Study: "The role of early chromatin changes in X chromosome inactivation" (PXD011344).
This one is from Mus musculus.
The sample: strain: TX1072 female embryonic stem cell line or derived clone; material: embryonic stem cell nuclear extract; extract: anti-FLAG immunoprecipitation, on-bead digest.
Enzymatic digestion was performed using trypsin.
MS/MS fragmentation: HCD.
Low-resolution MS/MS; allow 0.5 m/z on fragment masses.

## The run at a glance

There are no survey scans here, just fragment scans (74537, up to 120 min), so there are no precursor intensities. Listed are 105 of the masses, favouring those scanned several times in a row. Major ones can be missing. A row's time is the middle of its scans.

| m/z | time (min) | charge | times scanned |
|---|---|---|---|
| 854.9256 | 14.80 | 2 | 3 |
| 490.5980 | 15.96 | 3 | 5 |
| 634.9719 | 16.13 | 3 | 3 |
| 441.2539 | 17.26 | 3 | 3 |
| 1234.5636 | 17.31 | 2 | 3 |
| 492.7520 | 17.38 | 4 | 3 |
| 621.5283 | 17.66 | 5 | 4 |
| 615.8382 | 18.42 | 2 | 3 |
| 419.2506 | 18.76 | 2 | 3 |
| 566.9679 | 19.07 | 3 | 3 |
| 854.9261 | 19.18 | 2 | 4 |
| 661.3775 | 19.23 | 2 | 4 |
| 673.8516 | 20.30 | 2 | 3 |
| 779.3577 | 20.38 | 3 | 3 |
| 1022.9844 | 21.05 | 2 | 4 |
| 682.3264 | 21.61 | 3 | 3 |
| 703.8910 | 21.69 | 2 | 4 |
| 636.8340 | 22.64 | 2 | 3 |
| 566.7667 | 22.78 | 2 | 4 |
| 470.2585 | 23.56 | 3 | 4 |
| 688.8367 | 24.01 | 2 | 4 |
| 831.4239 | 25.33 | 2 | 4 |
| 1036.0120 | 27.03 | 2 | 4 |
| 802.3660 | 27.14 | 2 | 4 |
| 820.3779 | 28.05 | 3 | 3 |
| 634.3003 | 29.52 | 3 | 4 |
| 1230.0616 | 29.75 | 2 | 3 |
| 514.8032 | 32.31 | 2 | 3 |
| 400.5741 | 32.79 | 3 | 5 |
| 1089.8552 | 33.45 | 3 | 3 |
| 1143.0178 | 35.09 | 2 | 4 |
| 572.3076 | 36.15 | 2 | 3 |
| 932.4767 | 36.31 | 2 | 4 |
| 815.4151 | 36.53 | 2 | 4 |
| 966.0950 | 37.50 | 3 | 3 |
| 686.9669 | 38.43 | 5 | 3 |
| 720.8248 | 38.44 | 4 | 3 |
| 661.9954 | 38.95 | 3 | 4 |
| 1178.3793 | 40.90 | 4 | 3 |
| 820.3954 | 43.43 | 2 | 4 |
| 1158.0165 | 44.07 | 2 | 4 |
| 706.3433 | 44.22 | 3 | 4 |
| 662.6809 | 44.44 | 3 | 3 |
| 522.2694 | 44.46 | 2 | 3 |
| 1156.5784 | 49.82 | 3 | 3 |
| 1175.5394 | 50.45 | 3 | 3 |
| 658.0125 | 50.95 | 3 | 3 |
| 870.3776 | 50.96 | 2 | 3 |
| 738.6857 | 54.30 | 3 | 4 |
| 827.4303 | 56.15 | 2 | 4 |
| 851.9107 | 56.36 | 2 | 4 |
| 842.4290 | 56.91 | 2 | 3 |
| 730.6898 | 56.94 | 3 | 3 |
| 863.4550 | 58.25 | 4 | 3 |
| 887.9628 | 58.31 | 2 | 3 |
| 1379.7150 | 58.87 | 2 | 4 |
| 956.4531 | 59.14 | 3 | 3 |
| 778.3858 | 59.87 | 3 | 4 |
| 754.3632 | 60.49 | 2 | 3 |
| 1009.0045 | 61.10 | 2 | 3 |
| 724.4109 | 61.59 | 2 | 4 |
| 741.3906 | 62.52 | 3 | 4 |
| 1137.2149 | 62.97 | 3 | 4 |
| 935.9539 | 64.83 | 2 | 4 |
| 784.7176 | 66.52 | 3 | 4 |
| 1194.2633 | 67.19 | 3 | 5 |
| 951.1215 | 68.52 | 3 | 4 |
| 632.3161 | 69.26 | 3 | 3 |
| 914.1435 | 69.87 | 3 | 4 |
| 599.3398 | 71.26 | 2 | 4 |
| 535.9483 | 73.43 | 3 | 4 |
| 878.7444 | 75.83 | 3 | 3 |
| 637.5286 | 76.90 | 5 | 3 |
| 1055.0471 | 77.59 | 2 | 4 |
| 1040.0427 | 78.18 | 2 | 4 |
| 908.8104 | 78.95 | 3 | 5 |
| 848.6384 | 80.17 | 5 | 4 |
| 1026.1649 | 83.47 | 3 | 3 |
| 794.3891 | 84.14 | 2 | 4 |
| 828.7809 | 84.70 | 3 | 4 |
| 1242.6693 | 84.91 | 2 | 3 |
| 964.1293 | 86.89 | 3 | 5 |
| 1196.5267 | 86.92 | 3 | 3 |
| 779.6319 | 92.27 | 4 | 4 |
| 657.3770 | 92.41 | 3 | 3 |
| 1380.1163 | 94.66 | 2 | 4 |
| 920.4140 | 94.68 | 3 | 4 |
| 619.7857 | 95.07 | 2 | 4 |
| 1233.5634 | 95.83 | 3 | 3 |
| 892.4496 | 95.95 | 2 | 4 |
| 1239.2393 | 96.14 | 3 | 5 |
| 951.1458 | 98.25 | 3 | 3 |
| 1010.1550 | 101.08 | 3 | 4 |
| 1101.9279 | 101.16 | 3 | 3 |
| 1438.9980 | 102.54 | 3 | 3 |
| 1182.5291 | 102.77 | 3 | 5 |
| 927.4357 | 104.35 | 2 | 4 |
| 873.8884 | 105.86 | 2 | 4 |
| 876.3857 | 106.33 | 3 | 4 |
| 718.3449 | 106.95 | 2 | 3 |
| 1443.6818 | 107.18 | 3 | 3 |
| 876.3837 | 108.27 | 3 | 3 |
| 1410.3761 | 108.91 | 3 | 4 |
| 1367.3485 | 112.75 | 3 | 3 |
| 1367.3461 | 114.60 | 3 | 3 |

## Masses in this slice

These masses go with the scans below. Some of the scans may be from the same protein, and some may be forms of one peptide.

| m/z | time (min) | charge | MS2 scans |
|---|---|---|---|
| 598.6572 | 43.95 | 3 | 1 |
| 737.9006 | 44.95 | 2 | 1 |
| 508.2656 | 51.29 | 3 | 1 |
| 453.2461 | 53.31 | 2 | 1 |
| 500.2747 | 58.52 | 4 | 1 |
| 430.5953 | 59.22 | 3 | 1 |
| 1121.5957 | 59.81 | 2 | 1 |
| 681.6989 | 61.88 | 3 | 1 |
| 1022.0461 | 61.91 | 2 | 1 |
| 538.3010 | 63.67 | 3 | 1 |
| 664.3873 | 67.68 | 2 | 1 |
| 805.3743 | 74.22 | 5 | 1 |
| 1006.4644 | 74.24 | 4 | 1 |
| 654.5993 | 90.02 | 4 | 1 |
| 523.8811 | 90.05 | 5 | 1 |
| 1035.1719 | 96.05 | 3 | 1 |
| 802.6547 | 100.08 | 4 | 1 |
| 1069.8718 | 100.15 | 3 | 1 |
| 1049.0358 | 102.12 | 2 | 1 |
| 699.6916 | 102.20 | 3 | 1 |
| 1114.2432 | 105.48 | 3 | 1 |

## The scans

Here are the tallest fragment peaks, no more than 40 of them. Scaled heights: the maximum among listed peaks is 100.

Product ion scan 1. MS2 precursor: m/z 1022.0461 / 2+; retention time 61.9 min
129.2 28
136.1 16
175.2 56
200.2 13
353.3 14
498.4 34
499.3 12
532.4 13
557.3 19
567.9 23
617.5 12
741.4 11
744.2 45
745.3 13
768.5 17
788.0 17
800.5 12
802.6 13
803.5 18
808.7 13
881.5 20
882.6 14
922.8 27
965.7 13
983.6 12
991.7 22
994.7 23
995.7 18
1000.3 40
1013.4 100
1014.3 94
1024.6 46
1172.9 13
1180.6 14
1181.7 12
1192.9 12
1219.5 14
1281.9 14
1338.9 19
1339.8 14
ID: AQNNEMGTSVLIMRPILR
How sure: high, 90%
From: Inositol 1,4,5-trisphosphate-gated calcium channel ITPR3 (Itpr3, P70227)
Explained peaks:
1013.4  precursor-H2O^2
175.2  y1
744.2  y13^2
498.4  y4
922.8  y16^2
994.7  y8-NH3
881.5  y7-NH3
1338.9  y12-NH3
557.3  b5
995.7  y8-NH3+i
768.5  y6-NH3
1339.8  y12-NH3+i
882.6  y7-NH3+i
200.2  b2
808.7  y14^2
499.3  y4+i

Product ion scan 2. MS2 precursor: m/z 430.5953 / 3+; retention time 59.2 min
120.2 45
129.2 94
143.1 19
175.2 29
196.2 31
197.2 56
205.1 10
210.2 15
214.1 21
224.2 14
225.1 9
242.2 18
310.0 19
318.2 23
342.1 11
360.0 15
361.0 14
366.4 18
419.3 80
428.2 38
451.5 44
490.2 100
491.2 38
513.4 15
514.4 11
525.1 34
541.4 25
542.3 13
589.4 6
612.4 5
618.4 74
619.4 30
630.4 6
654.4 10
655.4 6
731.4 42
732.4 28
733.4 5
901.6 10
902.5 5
ID: QIFGILKAPFR
How sure: very high, 99%
From: Inositol 1,4,5-trisphosphate-gated calcium channel ITPR3 (Itpr3, P70227)
Explained peaks:
490.2  y4
419.3  y3
618.4  y5
120.2  Imm-F
451.5  y8^2
731.4  y6
428.2  b4-H2O
491.2  y4+i
525.1  y9^2
619.4  y5+i
175.2  y1
541.4  b5-H2O
214.1  a2
310.0  y5^2
242.2  b2
366.4  y6^2
210.2  y3^2
224.2  b2-H2O
654.4  b6-H2O
901.6  y8
902.5  y8+i

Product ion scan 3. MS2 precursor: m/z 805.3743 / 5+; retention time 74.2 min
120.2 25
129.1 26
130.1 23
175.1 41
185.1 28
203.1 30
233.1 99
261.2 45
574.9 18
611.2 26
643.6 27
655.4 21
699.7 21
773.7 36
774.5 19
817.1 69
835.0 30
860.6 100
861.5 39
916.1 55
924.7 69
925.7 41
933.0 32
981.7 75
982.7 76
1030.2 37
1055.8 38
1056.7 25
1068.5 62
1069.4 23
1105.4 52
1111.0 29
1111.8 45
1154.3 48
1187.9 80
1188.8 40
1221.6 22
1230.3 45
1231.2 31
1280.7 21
ID: LFTTTEQDEQGSKVSDFFDQSSFLHNEMEWQRR
How sure: very high, 99%
From: Inositol 1,4,5-trisphosphate-gated calcium channel ITPR3 (Itpr3, P70227)
Explained peaks:
860.6  y13^2
233.1  a2
1187.9  y29^3
817.1  y12^2
924.7  y14^2
1068.5  y26^3
1154.3  y28^3
1230.3  y19^2
261.2  b2
175.1  y1
1055.8  y16^2
1030.2  y25^3
773.7  y11^2
1111.0  y27^3
643.6  y9^2
120.2  Imm-F
699.7  y10^2
574.9  y8^2

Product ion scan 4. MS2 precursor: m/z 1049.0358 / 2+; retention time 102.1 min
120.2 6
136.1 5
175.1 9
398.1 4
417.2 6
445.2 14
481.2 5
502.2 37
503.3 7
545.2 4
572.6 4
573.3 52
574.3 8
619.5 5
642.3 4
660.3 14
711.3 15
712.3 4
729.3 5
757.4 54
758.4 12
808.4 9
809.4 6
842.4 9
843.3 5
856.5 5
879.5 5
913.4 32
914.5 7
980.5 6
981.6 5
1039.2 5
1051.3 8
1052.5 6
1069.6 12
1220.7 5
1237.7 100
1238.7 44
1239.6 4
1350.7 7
ID: [-17.0265]-QSVFGASSLPAGVGVPEQLDR
How sure: very high, 99%
From: Inositol 1,4,5-trisphosphate-gated calcium channel ITPR3 (Itpr3, P70227)
Explained peaks:
1237.7  y12
757.4  y6
573.3  b6
1238.7  y12+i
502.2  b5
913.4  y8
445.2  b4
660.3  b7 or y5
758.4  y6+i
1069.6  y10
175.1  y1
842.4  b9-H2O
574.3  b6+i
914.5  y8+i
503.3  b5+i
1350.7  y13
120.2  Imm-F
417.2  a4
856.5  y7
619.5  y12^2
1220.7  y12-NH3
729.3  b8-H2O
545.2  a6

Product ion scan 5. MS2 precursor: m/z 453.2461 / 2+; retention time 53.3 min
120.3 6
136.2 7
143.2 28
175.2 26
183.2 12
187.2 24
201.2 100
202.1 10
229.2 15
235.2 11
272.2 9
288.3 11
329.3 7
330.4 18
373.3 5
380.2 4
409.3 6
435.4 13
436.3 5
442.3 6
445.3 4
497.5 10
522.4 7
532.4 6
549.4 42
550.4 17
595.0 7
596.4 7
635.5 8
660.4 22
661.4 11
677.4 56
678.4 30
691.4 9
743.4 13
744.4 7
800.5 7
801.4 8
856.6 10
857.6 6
ID: DLQNFLR
How sure: high, 95%
From: Inositol 1,4,5-trisphosphate-gated calcium channel ITPR3 (Itpr3, P70227) (or a close relative)
Explained peaks:
201.2  a2
677.4  y5
549.4  y4
678.4  y5+i
175.2  y1
660.4  y5-NH3
550.4  y4+i
229.2  b2
435.4  y3
661.4  y5-NH3+i
288.3  y2
329.3  a3
120.3  Imm-F
532.4  y4-NH3
436.3  y3+i

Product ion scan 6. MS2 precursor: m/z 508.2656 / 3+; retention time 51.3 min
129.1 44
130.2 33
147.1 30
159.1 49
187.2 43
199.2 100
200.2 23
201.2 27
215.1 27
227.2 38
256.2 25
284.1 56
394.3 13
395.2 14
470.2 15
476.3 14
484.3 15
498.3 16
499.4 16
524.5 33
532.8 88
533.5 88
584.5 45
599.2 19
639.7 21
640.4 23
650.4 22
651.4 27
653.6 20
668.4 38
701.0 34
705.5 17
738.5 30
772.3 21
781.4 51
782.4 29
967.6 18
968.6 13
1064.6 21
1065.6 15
ID: LLECPWLQQQHK
How sure: very high, 99%
From: Inositol 1,4,5-trisphosphate-gated calcium channel ITPR3 (Itpr3, P70227)
Explained peaks:
199.2  a2
532.8  y8^2
284.1  y2
781.4  y6
159.1  Imm-W
584.5  y9^2
129.1  y1-H2O
227.2  b2
668.4  y5
147.1  y1
782.4  y6+i
651.4  y5-NH3
650.4  y5-H2O
1064.6  y8
967.6  y7
705.5  y11^2
1065.6  y8+i
484.3  y7^2
395.2  y3-NH3
394.3  y3-H2O
968.6  y7+i

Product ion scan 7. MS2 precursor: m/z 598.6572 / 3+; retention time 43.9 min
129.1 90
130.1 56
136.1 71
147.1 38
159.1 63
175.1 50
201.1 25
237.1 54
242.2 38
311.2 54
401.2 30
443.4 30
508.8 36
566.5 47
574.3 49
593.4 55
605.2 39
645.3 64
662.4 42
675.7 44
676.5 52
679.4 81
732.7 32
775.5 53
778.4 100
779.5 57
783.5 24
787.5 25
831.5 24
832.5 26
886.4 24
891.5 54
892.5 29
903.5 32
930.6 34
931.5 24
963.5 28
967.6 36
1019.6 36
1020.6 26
ID: YRMDLVLQLKDNASK
How sure: very high, 99%
From: Inositol 1,4,5-trisphosphate-gated calcium channel ITPR3 (Itpr3, P70227)
Explained peaks:
778.4  b6
129.1  y1-H2O
679.4  b5
136.1  Imm-Y
779.5  b6+i
891.5  b7
775.5  y7
662.4  y6
147.1  y1
508.8  y9^2
1019.6  b8
903.5  y8
401.2  y4-H2O
892.5  b7+i
1020.6  b8+i
886.4  y8-NH3

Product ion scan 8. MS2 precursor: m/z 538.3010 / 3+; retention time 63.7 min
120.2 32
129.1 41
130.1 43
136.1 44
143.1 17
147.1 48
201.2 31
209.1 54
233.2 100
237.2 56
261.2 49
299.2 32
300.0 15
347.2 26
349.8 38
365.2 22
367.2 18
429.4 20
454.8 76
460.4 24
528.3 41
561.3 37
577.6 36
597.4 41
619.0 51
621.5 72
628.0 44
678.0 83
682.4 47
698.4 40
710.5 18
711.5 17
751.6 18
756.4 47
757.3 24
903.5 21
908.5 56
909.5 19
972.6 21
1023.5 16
ID: HVQYLDFLHTVIK
How sure: very high, 99%
From: Inositol 1,4,5-trisphosphate-gated calcium channel ITPR3 (Itpr3, P70227)
Explained peaks:
237.2  b2
209.1  a2
619.0  b10-H2O^2
147.1  y1
756.4  b6
628.0  b10^2
136.1  Imm-Y
597.4  y5
528.3  b4
129.1  y1-H2O
577.6  b9^2
120.2  Imm-F
299.2  y5^2
347.2  b3-H2O
757.3  b6+i
460.4  y4
365.2  b3
903.5  b7
972.6  y8
429.4  y7^2
710.5  y6

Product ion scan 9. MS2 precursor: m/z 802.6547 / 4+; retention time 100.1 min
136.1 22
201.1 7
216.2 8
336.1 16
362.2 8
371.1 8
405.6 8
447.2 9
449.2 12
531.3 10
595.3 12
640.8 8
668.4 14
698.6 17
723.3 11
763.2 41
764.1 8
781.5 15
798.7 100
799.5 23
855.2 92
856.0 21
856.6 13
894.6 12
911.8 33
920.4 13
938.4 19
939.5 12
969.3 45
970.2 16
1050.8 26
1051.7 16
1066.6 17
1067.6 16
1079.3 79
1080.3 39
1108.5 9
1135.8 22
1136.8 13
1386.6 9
ID: QFGMMQSQIGYDILAEDTITALLHNNRK
How sure: very high, 99%
From: Inositol 1,4,5-trisphosphate-gated calcium channel ITPR3 (Itpr3, P70227)
Explained peaks:
798.7  y14^2
855.2  y15^2
1079.3  y19^2
969.3  y17^2
763.2  y13^2
911.8  y16^2
1050.8  y18^2
136.1  Imm-Y
1135.8  y20^2
938.4  b8
698.6  y12^2
1066.6  y9
781.5  y6
668.4  y5
920.4  b8-H2O
595.3  b5
894.6  y7
939.5  b8+i
723.3  b6
531.3  y4
447.2  b4-NH3
1108.5  b10
1386.6  b12
362.2  b6^2
405.6  b7^2

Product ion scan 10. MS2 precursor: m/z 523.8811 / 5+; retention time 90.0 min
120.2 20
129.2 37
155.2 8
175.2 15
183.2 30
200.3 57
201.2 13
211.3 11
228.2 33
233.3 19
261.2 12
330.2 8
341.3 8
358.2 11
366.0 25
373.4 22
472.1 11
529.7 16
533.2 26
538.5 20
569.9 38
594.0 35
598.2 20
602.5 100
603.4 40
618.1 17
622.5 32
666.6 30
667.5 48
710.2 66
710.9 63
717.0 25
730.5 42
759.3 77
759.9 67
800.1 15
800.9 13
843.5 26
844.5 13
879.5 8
ID: INLFMQFRDHLEEVLKGGDVVR
How sure: very high, 99%
From: Inositol 1,4,5-trisphosphate-gated calcium channel ITPR3 (Itpr3, P70227)
Explained peaks:
602.5  y6
759.3  y19^3
710.2  y18^3 or b18^3
200.3  a2
730.5  y7
603.4  y6+i
228.2  b2
666.6  y17^3
843.5  y8
366.0  y7^2
717.0  y13-H2O^2
373.4  y3
120.2  Imm-F
175.2  y1
844.5  y8+i
211.3  b2-NH3
472.1  y9^2
341.3  b3

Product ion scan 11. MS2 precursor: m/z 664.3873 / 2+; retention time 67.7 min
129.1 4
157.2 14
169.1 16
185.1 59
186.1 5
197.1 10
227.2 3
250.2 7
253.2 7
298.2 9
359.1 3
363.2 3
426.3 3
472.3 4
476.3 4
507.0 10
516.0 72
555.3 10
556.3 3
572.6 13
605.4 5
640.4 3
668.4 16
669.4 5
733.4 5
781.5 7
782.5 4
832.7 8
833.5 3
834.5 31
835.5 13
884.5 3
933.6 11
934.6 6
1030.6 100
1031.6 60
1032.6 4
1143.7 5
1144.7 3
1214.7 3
ID: IAIPVTQELICK
How sure: very high, 99%
From: Inositol 1,4,5-trisphosphate-gated calcium channel ITPR3 (Itpr3, P70227)
Explained peaks:
1030.6  y9
516.0  y9^2
1031.6  y9+i
185.1  b2
834.5  y7
157.2  a2
572.6  y10^2
933.6  y8
507.0  y9-H2O^2
298.2  b3
250.2  y2
934.6  y8+i
1143.7  y10
605.4  y5
733.4  y6
129.1  y1-H2O
1144.7  y10+i
1214.7  y11
363.2  y3

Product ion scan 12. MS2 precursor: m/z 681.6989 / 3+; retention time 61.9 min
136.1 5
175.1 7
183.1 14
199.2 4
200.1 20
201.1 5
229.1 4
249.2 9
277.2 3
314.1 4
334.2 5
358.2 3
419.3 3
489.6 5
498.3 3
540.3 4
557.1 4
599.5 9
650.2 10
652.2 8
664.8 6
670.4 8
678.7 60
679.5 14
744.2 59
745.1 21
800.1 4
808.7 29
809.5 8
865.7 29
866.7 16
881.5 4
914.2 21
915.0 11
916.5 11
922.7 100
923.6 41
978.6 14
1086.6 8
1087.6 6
Same neutral mass as scan 1, in a different charge state and at about the same time. The peaks in common include scan 1's b2, b5, y1, y4, y13^2, y14^2 and y16^2.
ID: AQNNEMGTSVLIMRPILR
How sure: very high, 99%
From: Inositol 1,4,5-trisphosphate-gated calcium channel ITPR3 (Itpr3, P70227)
Explained peaks:
922.7  y16^2
678.7  y12^2
744.2  y13^2
865.7  y15^2
808.7  y14^2
200.1  b2
183.1  b2-NH3
650.2  y11^2
599.5  y10^2
175.1  y1
881.5  y7-NH3
557.1  b5
314.1  b3
540.3  b5-NH3
498.3  y4

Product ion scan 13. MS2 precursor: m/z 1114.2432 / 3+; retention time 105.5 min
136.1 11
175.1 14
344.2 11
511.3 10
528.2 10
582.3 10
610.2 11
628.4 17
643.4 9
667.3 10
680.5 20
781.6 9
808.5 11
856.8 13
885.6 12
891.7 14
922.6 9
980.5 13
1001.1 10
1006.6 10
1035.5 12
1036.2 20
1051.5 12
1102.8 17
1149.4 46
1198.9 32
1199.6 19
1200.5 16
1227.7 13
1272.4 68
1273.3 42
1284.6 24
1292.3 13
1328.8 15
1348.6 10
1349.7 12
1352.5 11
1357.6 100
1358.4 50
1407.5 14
ID: LAGGNDVGIFVAGVLEDSPAAKEGLEEGDQILR selected as M+1
How sure: high, 90%
From: Tight junction protein 1 (Tjp1, P39447)
Explained peaks:
1357.6  y26^2
1272.4  y24^2
1149.4  y22^2
1198.9  y23^2
1328.8  y25^2
175.1  y1
856.8  y16^2
1035.5  y19^2
610.2  b7-NH3 or y17^3
528.2  b6
511.3  y4-H2O or b6-NH3
667.3  b8-NH3

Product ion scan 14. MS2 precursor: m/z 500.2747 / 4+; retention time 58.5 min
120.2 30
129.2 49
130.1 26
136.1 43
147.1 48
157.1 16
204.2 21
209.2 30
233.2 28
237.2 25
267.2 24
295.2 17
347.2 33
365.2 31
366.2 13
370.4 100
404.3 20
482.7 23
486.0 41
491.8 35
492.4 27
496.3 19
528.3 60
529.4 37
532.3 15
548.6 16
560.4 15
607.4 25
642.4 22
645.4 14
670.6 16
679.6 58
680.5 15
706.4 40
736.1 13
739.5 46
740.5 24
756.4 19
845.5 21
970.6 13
Compared with scan 8, this peptide measures about 385.19 Da heavier. Shared peaks include scan 8's b2, b3, b4, b6 and y1. Shifted by that mass, divided by the ion's charge: that scan's y4 to 845.5 (y8 here), y5^2 to 491.8 (y9^2 here).
ID: HVQYLDFLHTVIKAEGK
How sure: very high, 99%
From: Inositol 1,4,5-trisphosphate-gated calcium channel ITPR3 (Itpr3, P70227)
Explained peaks:
528.3  b4
679.6  y12^2
129.2  y1-H2O
147.1  y1
136.1  Imm-Y
491.8  y9^2
347.2  b3-H2O
365.2  b3
120.2  Imm-F
209.2  a2
237.2  b2
845.5  y8
204.2  y2
404.3  y4
756.4  b6
670.6  y12-H2O^2
548.6  y10^2
532.3  y5
645.4  y6
736.1  y13^2

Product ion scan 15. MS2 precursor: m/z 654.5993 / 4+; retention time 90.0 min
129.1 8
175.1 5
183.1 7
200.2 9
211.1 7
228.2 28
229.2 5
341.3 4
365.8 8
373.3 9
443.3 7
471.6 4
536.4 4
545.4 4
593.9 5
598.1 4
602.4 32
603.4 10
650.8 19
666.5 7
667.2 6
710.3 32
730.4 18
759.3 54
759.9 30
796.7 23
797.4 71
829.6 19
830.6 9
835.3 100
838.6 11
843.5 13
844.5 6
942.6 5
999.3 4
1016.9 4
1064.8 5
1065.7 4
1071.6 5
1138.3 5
Same neutral mass as scan 10, at another charge and at about the same time. The peaks in common include scan 10's b3, y1, y3, y6, y7, y7^2, y8 and y19^3.
ID: INLFMQFRDHLEEVLKGGDVVR
How sure: very high, 99%
From: Inositol 1,4,5-trisphosphate-gated calcium channel ITPR3 (Itpr3, P70227)
Explained peaks:
759.3  y19^3
710.3  y18^3 or b18^3
602.4  y6
228.2  b2
796.7  y20^3
730.4  y7
843.5  y8
603.4  y6+i
200.2  a2
373.3  y3
365.8  y7^2
211.1  b2-NH3
844.5  y8+i
1138.3  y19^2
1071.6  y10
175.1  y1
942.6  y9
341.3  b3
545.4  y5
536.4  y10^2

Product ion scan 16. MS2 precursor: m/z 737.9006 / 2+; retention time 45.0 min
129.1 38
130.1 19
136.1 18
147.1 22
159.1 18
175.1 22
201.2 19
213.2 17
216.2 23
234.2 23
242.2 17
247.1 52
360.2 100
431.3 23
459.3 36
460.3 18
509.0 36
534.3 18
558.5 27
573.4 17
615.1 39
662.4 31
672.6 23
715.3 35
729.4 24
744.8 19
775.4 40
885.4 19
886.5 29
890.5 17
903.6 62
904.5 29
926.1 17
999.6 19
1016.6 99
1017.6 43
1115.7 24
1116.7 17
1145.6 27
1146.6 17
Compared with scan 7, this peptide measures about 319.16 Da lighter. Recurring here: scan 7's y1, y6, y7, y8 and y9^2. Moved by the same mass: that scan's b5 to 360.2 (b3 here), b6 to 459.3 (b4 here).
ID: MDLVLQLKDNASK
How sure: very high, 99%
From: Inositol 1,4,5-trisphosphate-gated calcium channel ITPR3 (Itpr3, P70227)
Explained peaks:
360.2  b3
1016.6  y9
903.6  y8
247.1  b2
1017.6  y9+i
775.4  y7
615.1  y11^2
129.1  y1-H2O
459.3  b4
509.0  y9^2
662.4  y6
904.5  y8+i
886.5  y8-NH3
558.5  y10^2
1115.7  y10
234.2  y2
431.3  a4
672.6  y12^2
216.2  y2-H2O
147.1  y1
999.6  y9-NH3
534.3  y5
1116.7  y10+i

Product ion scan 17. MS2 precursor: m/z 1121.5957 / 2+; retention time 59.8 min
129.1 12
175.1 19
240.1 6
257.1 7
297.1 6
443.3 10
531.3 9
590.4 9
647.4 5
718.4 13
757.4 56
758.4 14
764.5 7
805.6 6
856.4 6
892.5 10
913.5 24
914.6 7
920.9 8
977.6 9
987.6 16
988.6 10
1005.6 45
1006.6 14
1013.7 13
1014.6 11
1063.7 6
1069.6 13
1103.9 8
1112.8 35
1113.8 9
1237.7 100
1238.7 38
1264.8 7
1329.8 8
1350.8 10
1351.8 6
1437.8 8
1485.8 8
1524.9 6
Against scan 4, the neutral mass is about 145.12 Da heavier. The peaks in common include scan 4's y1, y6, y7, y8, y10, y12 and y13. Moved by the same mass: that scan's b4 to 590.4 (b5 here), b5 to 647.4 (b6 here), b6 to 718.4 (b7 here).
ID: KQSVFGASSLPAGVGVPEQLDR
How sure: very high, 99%
From: Inositol 1,4,5-trisphosphate-gated calcium channel ITPR3 (Itpr3, P70227)
Explained peaks:
1237.7  y12
757.4  y6
1005.6  b10
1238.7  y12+i
1112.8  precursor-H2O^2
913.5  y8
175.1  y1
987.6  b10-H2O
1006.6  b10+i
758.4  y6+i
718.4  b7
1069.6  y10
892.5  b9
443.3  b4
1350.8  y13
977.6  a10
531.3  y4
590.4  b5
1485.8  b16
1329.8  b14
1437.8  y14
257.1  b2
914.6  y8+i
805.6  b8
856.4  y7
240.1  b2-NH3
1524.9  y15
1351.8  y13+i
647.4  b6

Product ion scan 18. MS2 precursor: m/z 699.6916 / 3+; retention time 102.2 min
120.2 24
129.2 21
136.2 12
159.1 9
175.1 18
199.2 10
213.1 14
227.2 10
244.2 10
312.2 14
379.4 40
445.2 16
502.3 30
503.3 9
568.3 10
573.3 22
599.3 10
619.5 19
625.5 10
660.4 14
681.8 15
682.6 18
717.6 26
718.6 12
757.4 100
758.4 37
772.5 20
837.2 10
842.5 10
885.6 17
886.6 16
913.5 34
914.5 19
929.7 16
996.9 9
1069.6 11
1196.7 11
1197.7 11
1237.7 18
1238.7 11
The same neutral mass as scan 4, at another charge and at about the same time. Recurring here: scan 4's b5, b6, y1, y6, y8, y10, y12 and y12^2.
ID: [-17.0265]-QSVFGASSLPAGVGVPEQLDR
How sure: very high, 99%
From: Inositol 1,4,5-trisphosphate-gated calcium channel ITPR3 (Itpr3, P70227)
Explained peaks:
757.4  y6
379.4  y6^2
758.4  y6+i
913.5  y8
502.3  b5
120.2  Imm-F
573.3  b6
914.5  y8+i
619.5  y12^2
175.1  y1
1237.7  y12
445.2  b4
660.4  y5
1238.7  y12+i
1069.6  y10
199.2  b2
842.5  b9-H2O
503.3  b5+i

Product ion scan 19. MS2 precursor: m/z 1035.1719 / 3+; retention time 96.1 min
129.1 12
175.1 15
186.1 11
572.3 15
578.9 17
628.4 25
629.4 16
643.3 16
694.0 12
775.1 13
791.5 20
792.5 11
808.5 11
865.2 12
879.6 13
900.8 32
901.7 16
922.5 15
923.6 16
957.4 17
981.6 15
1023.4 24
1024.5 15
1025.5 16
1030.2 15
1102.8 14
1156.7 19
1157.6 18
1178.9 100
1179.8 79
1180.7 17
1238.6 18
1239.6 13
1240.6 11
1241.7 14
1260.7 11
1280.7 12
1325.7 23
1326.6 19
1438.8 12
ID: unidentified

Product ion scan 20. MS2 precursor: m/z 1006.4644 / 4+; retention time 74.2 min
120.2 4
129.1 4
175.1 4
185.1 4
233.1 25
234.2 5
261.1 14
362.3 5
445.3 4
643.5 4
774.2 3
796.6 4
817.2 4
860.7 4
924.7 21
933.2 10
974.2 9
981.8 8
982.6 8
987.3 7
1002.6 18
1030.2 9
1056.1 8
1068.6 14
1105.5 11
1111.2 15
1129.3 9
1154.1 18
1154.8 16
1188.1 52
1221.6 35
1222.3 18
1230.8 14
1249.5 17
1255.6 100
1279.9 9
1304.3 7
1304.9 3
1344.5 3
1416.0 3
Same neutral mass as scan 3, in a different charge state and at about the same time. The peaks in common include that scan's y9^2, y12^2, y13^2, y14^2, y25^3, y26^3, y27^3 and y28^3.
ID: LFTTTEQDEQGSKVSDFFDQSSFLHNEMEWQRR
How sure: very high, 99%
From: Inositol 1,4,5-trisphosphate-gated calcium channel ITPR3 (Itpr3, P70227)
Explained peaks:
1221.6  y30^3
233.1  a2
924.7  y14^2
1154.1  y28^3
1111.2  y27^3
261.1  b2
1068.6  y26^3
1030.2  y25^3
1129.3  y17^2
1279.9  y20^2
981.8  y15^2
362.3  b3
175.1  y1
860.7  y13^2
817.2  y12^2
120.2  Imm-F
643.5  y9^2
445.3  b4-H2O
774.2  y5
1416.0  y23^2

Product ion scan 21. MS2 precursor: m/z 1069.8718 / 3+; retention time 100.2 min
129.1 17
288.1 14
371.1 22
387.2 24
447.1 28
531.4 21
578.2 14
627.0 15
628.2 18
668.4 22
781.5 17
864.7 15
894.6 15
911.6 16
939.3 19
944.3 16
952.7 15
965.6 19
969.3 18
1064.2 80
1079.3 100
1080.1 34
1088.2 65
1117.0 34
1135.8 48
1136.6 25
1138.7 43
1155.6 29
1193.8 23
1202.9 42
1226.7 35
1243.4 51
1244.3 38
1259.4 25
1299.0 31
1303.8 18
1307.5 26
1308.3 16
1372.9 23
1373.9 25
Same neutral mass as scan 9, in a different charge state and at about the same time. Shared peaks include scan 9's y4, y5, y6, y7, y16^2, y17^2, y19^2 and y20^2.
ID: QFGMMQSQIGYDILAEDTITALLHNNRK
How sure: high, 90%
From: Inositol 1,4,5-trisphosphate-gated calcium channel ITPR3 (Itpr3, P70227)
Explained peaks:
1079.3  y19^2
1064.2  precursor-H2O^3
1243.4  y22^2
1135.8  y20^2
447.1  b4-NH3
1307.5  y23^2
1372.9  y24^2
668.4  y5
531.4  y4
965.6  y8
969.3  y17^2
129.1  y1-H2O
781.5  y6
911.6  y16^2
894.6  y7
578.2  b5-NH3

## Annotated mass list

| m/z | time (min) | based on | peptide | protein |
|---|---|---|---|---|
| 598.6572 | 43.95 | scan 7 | YRMDLVLQLKDNASK | Itpr3 |
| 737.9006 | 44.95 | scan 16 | MDLVLQLKDNASK | Itpr3 |
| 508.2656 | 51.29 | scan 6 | LLECPWLQQQHK | Itpr3 |
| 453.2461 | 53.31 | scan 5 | DLQNFLR | Itpr3 (or a close relative) |
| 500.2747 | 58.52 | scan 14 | HVQYLDFLHTVIKAEGK | Itpr3 |
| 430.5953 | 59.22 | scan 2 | QIFGILKAPFR | Itpr3 |
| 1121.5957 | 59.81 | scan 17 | KQSVFGASSLPAGVGVPEQLDR | Itpr3 |
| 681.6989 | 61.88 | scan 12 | AQNNEMGTSVLIMRPILR | Itpr3 |
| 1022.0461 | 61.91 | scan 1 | AQNNEMGTSVLIMRPILR | Itpr3 |
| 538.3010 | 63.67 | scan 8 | HVQYLDFLHTVIK | Itpr3 |
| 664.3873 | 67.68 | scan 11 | IAIPVTQELICK | Itpr3 |
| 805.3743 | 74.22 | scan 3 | LFTTTEQDEQGSKVSDFFDQSSFLHNEMEWQRR | Itpr3 |
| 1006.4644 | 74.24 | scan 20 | LFTTTEQDEQGSKVSDFFDQSSFLHNEMEWQRR | Itpr3 |
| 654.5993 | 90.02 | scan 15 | INLFMQFRDHLEEVLKGGDVVR | Itpr3 |
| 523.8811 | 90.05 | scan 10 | INLFMQFRDHLEEVLKGGDVVR | Itpr3 |
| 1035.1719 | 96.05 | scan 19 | unknown | - |
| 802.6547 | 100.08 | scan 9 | QFGMMQSQIGYDILAEDTITALLHNNRK | Itpr3 |
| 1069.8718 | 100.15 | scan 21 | QFGMMQSQIGYDILAEDTITALLHNNRK | Itpr3 |
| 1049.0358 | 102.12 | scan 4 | [-17.0265]-QSVFGASSLPAGVGVPEQLDR | Itpr3 |
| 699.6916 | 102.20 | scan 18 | [-17.0265]-QSVFGASSLPAGVGVPEQLDR | Itpr3 |
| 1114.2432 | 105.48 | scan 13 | LAGGNDVGIFVAGVLEDSPAAKEGLEEGDQILR selected as M+1 | Tjp1 |

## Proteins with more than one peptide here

- Scans 1, 2, 3, 4, 5, 6, 7, 8, 9, 10, 11, 12, 14, 15, 16, 17, 18, 20 and 21: 14 peptides of Inositol 1,4,5-trisphosphate-gated calcium channel ITPR3 (Itpr3, P70227). These scans cover residues 221-242, 517-527, 577-604, 643-654, 932-953, 1296-1312, 1508-1519, 1857-1874, 1886-1892, 1983-1997 and 2154-2186 of its 2670 residues. 1 of the peptides could also come from a close relative.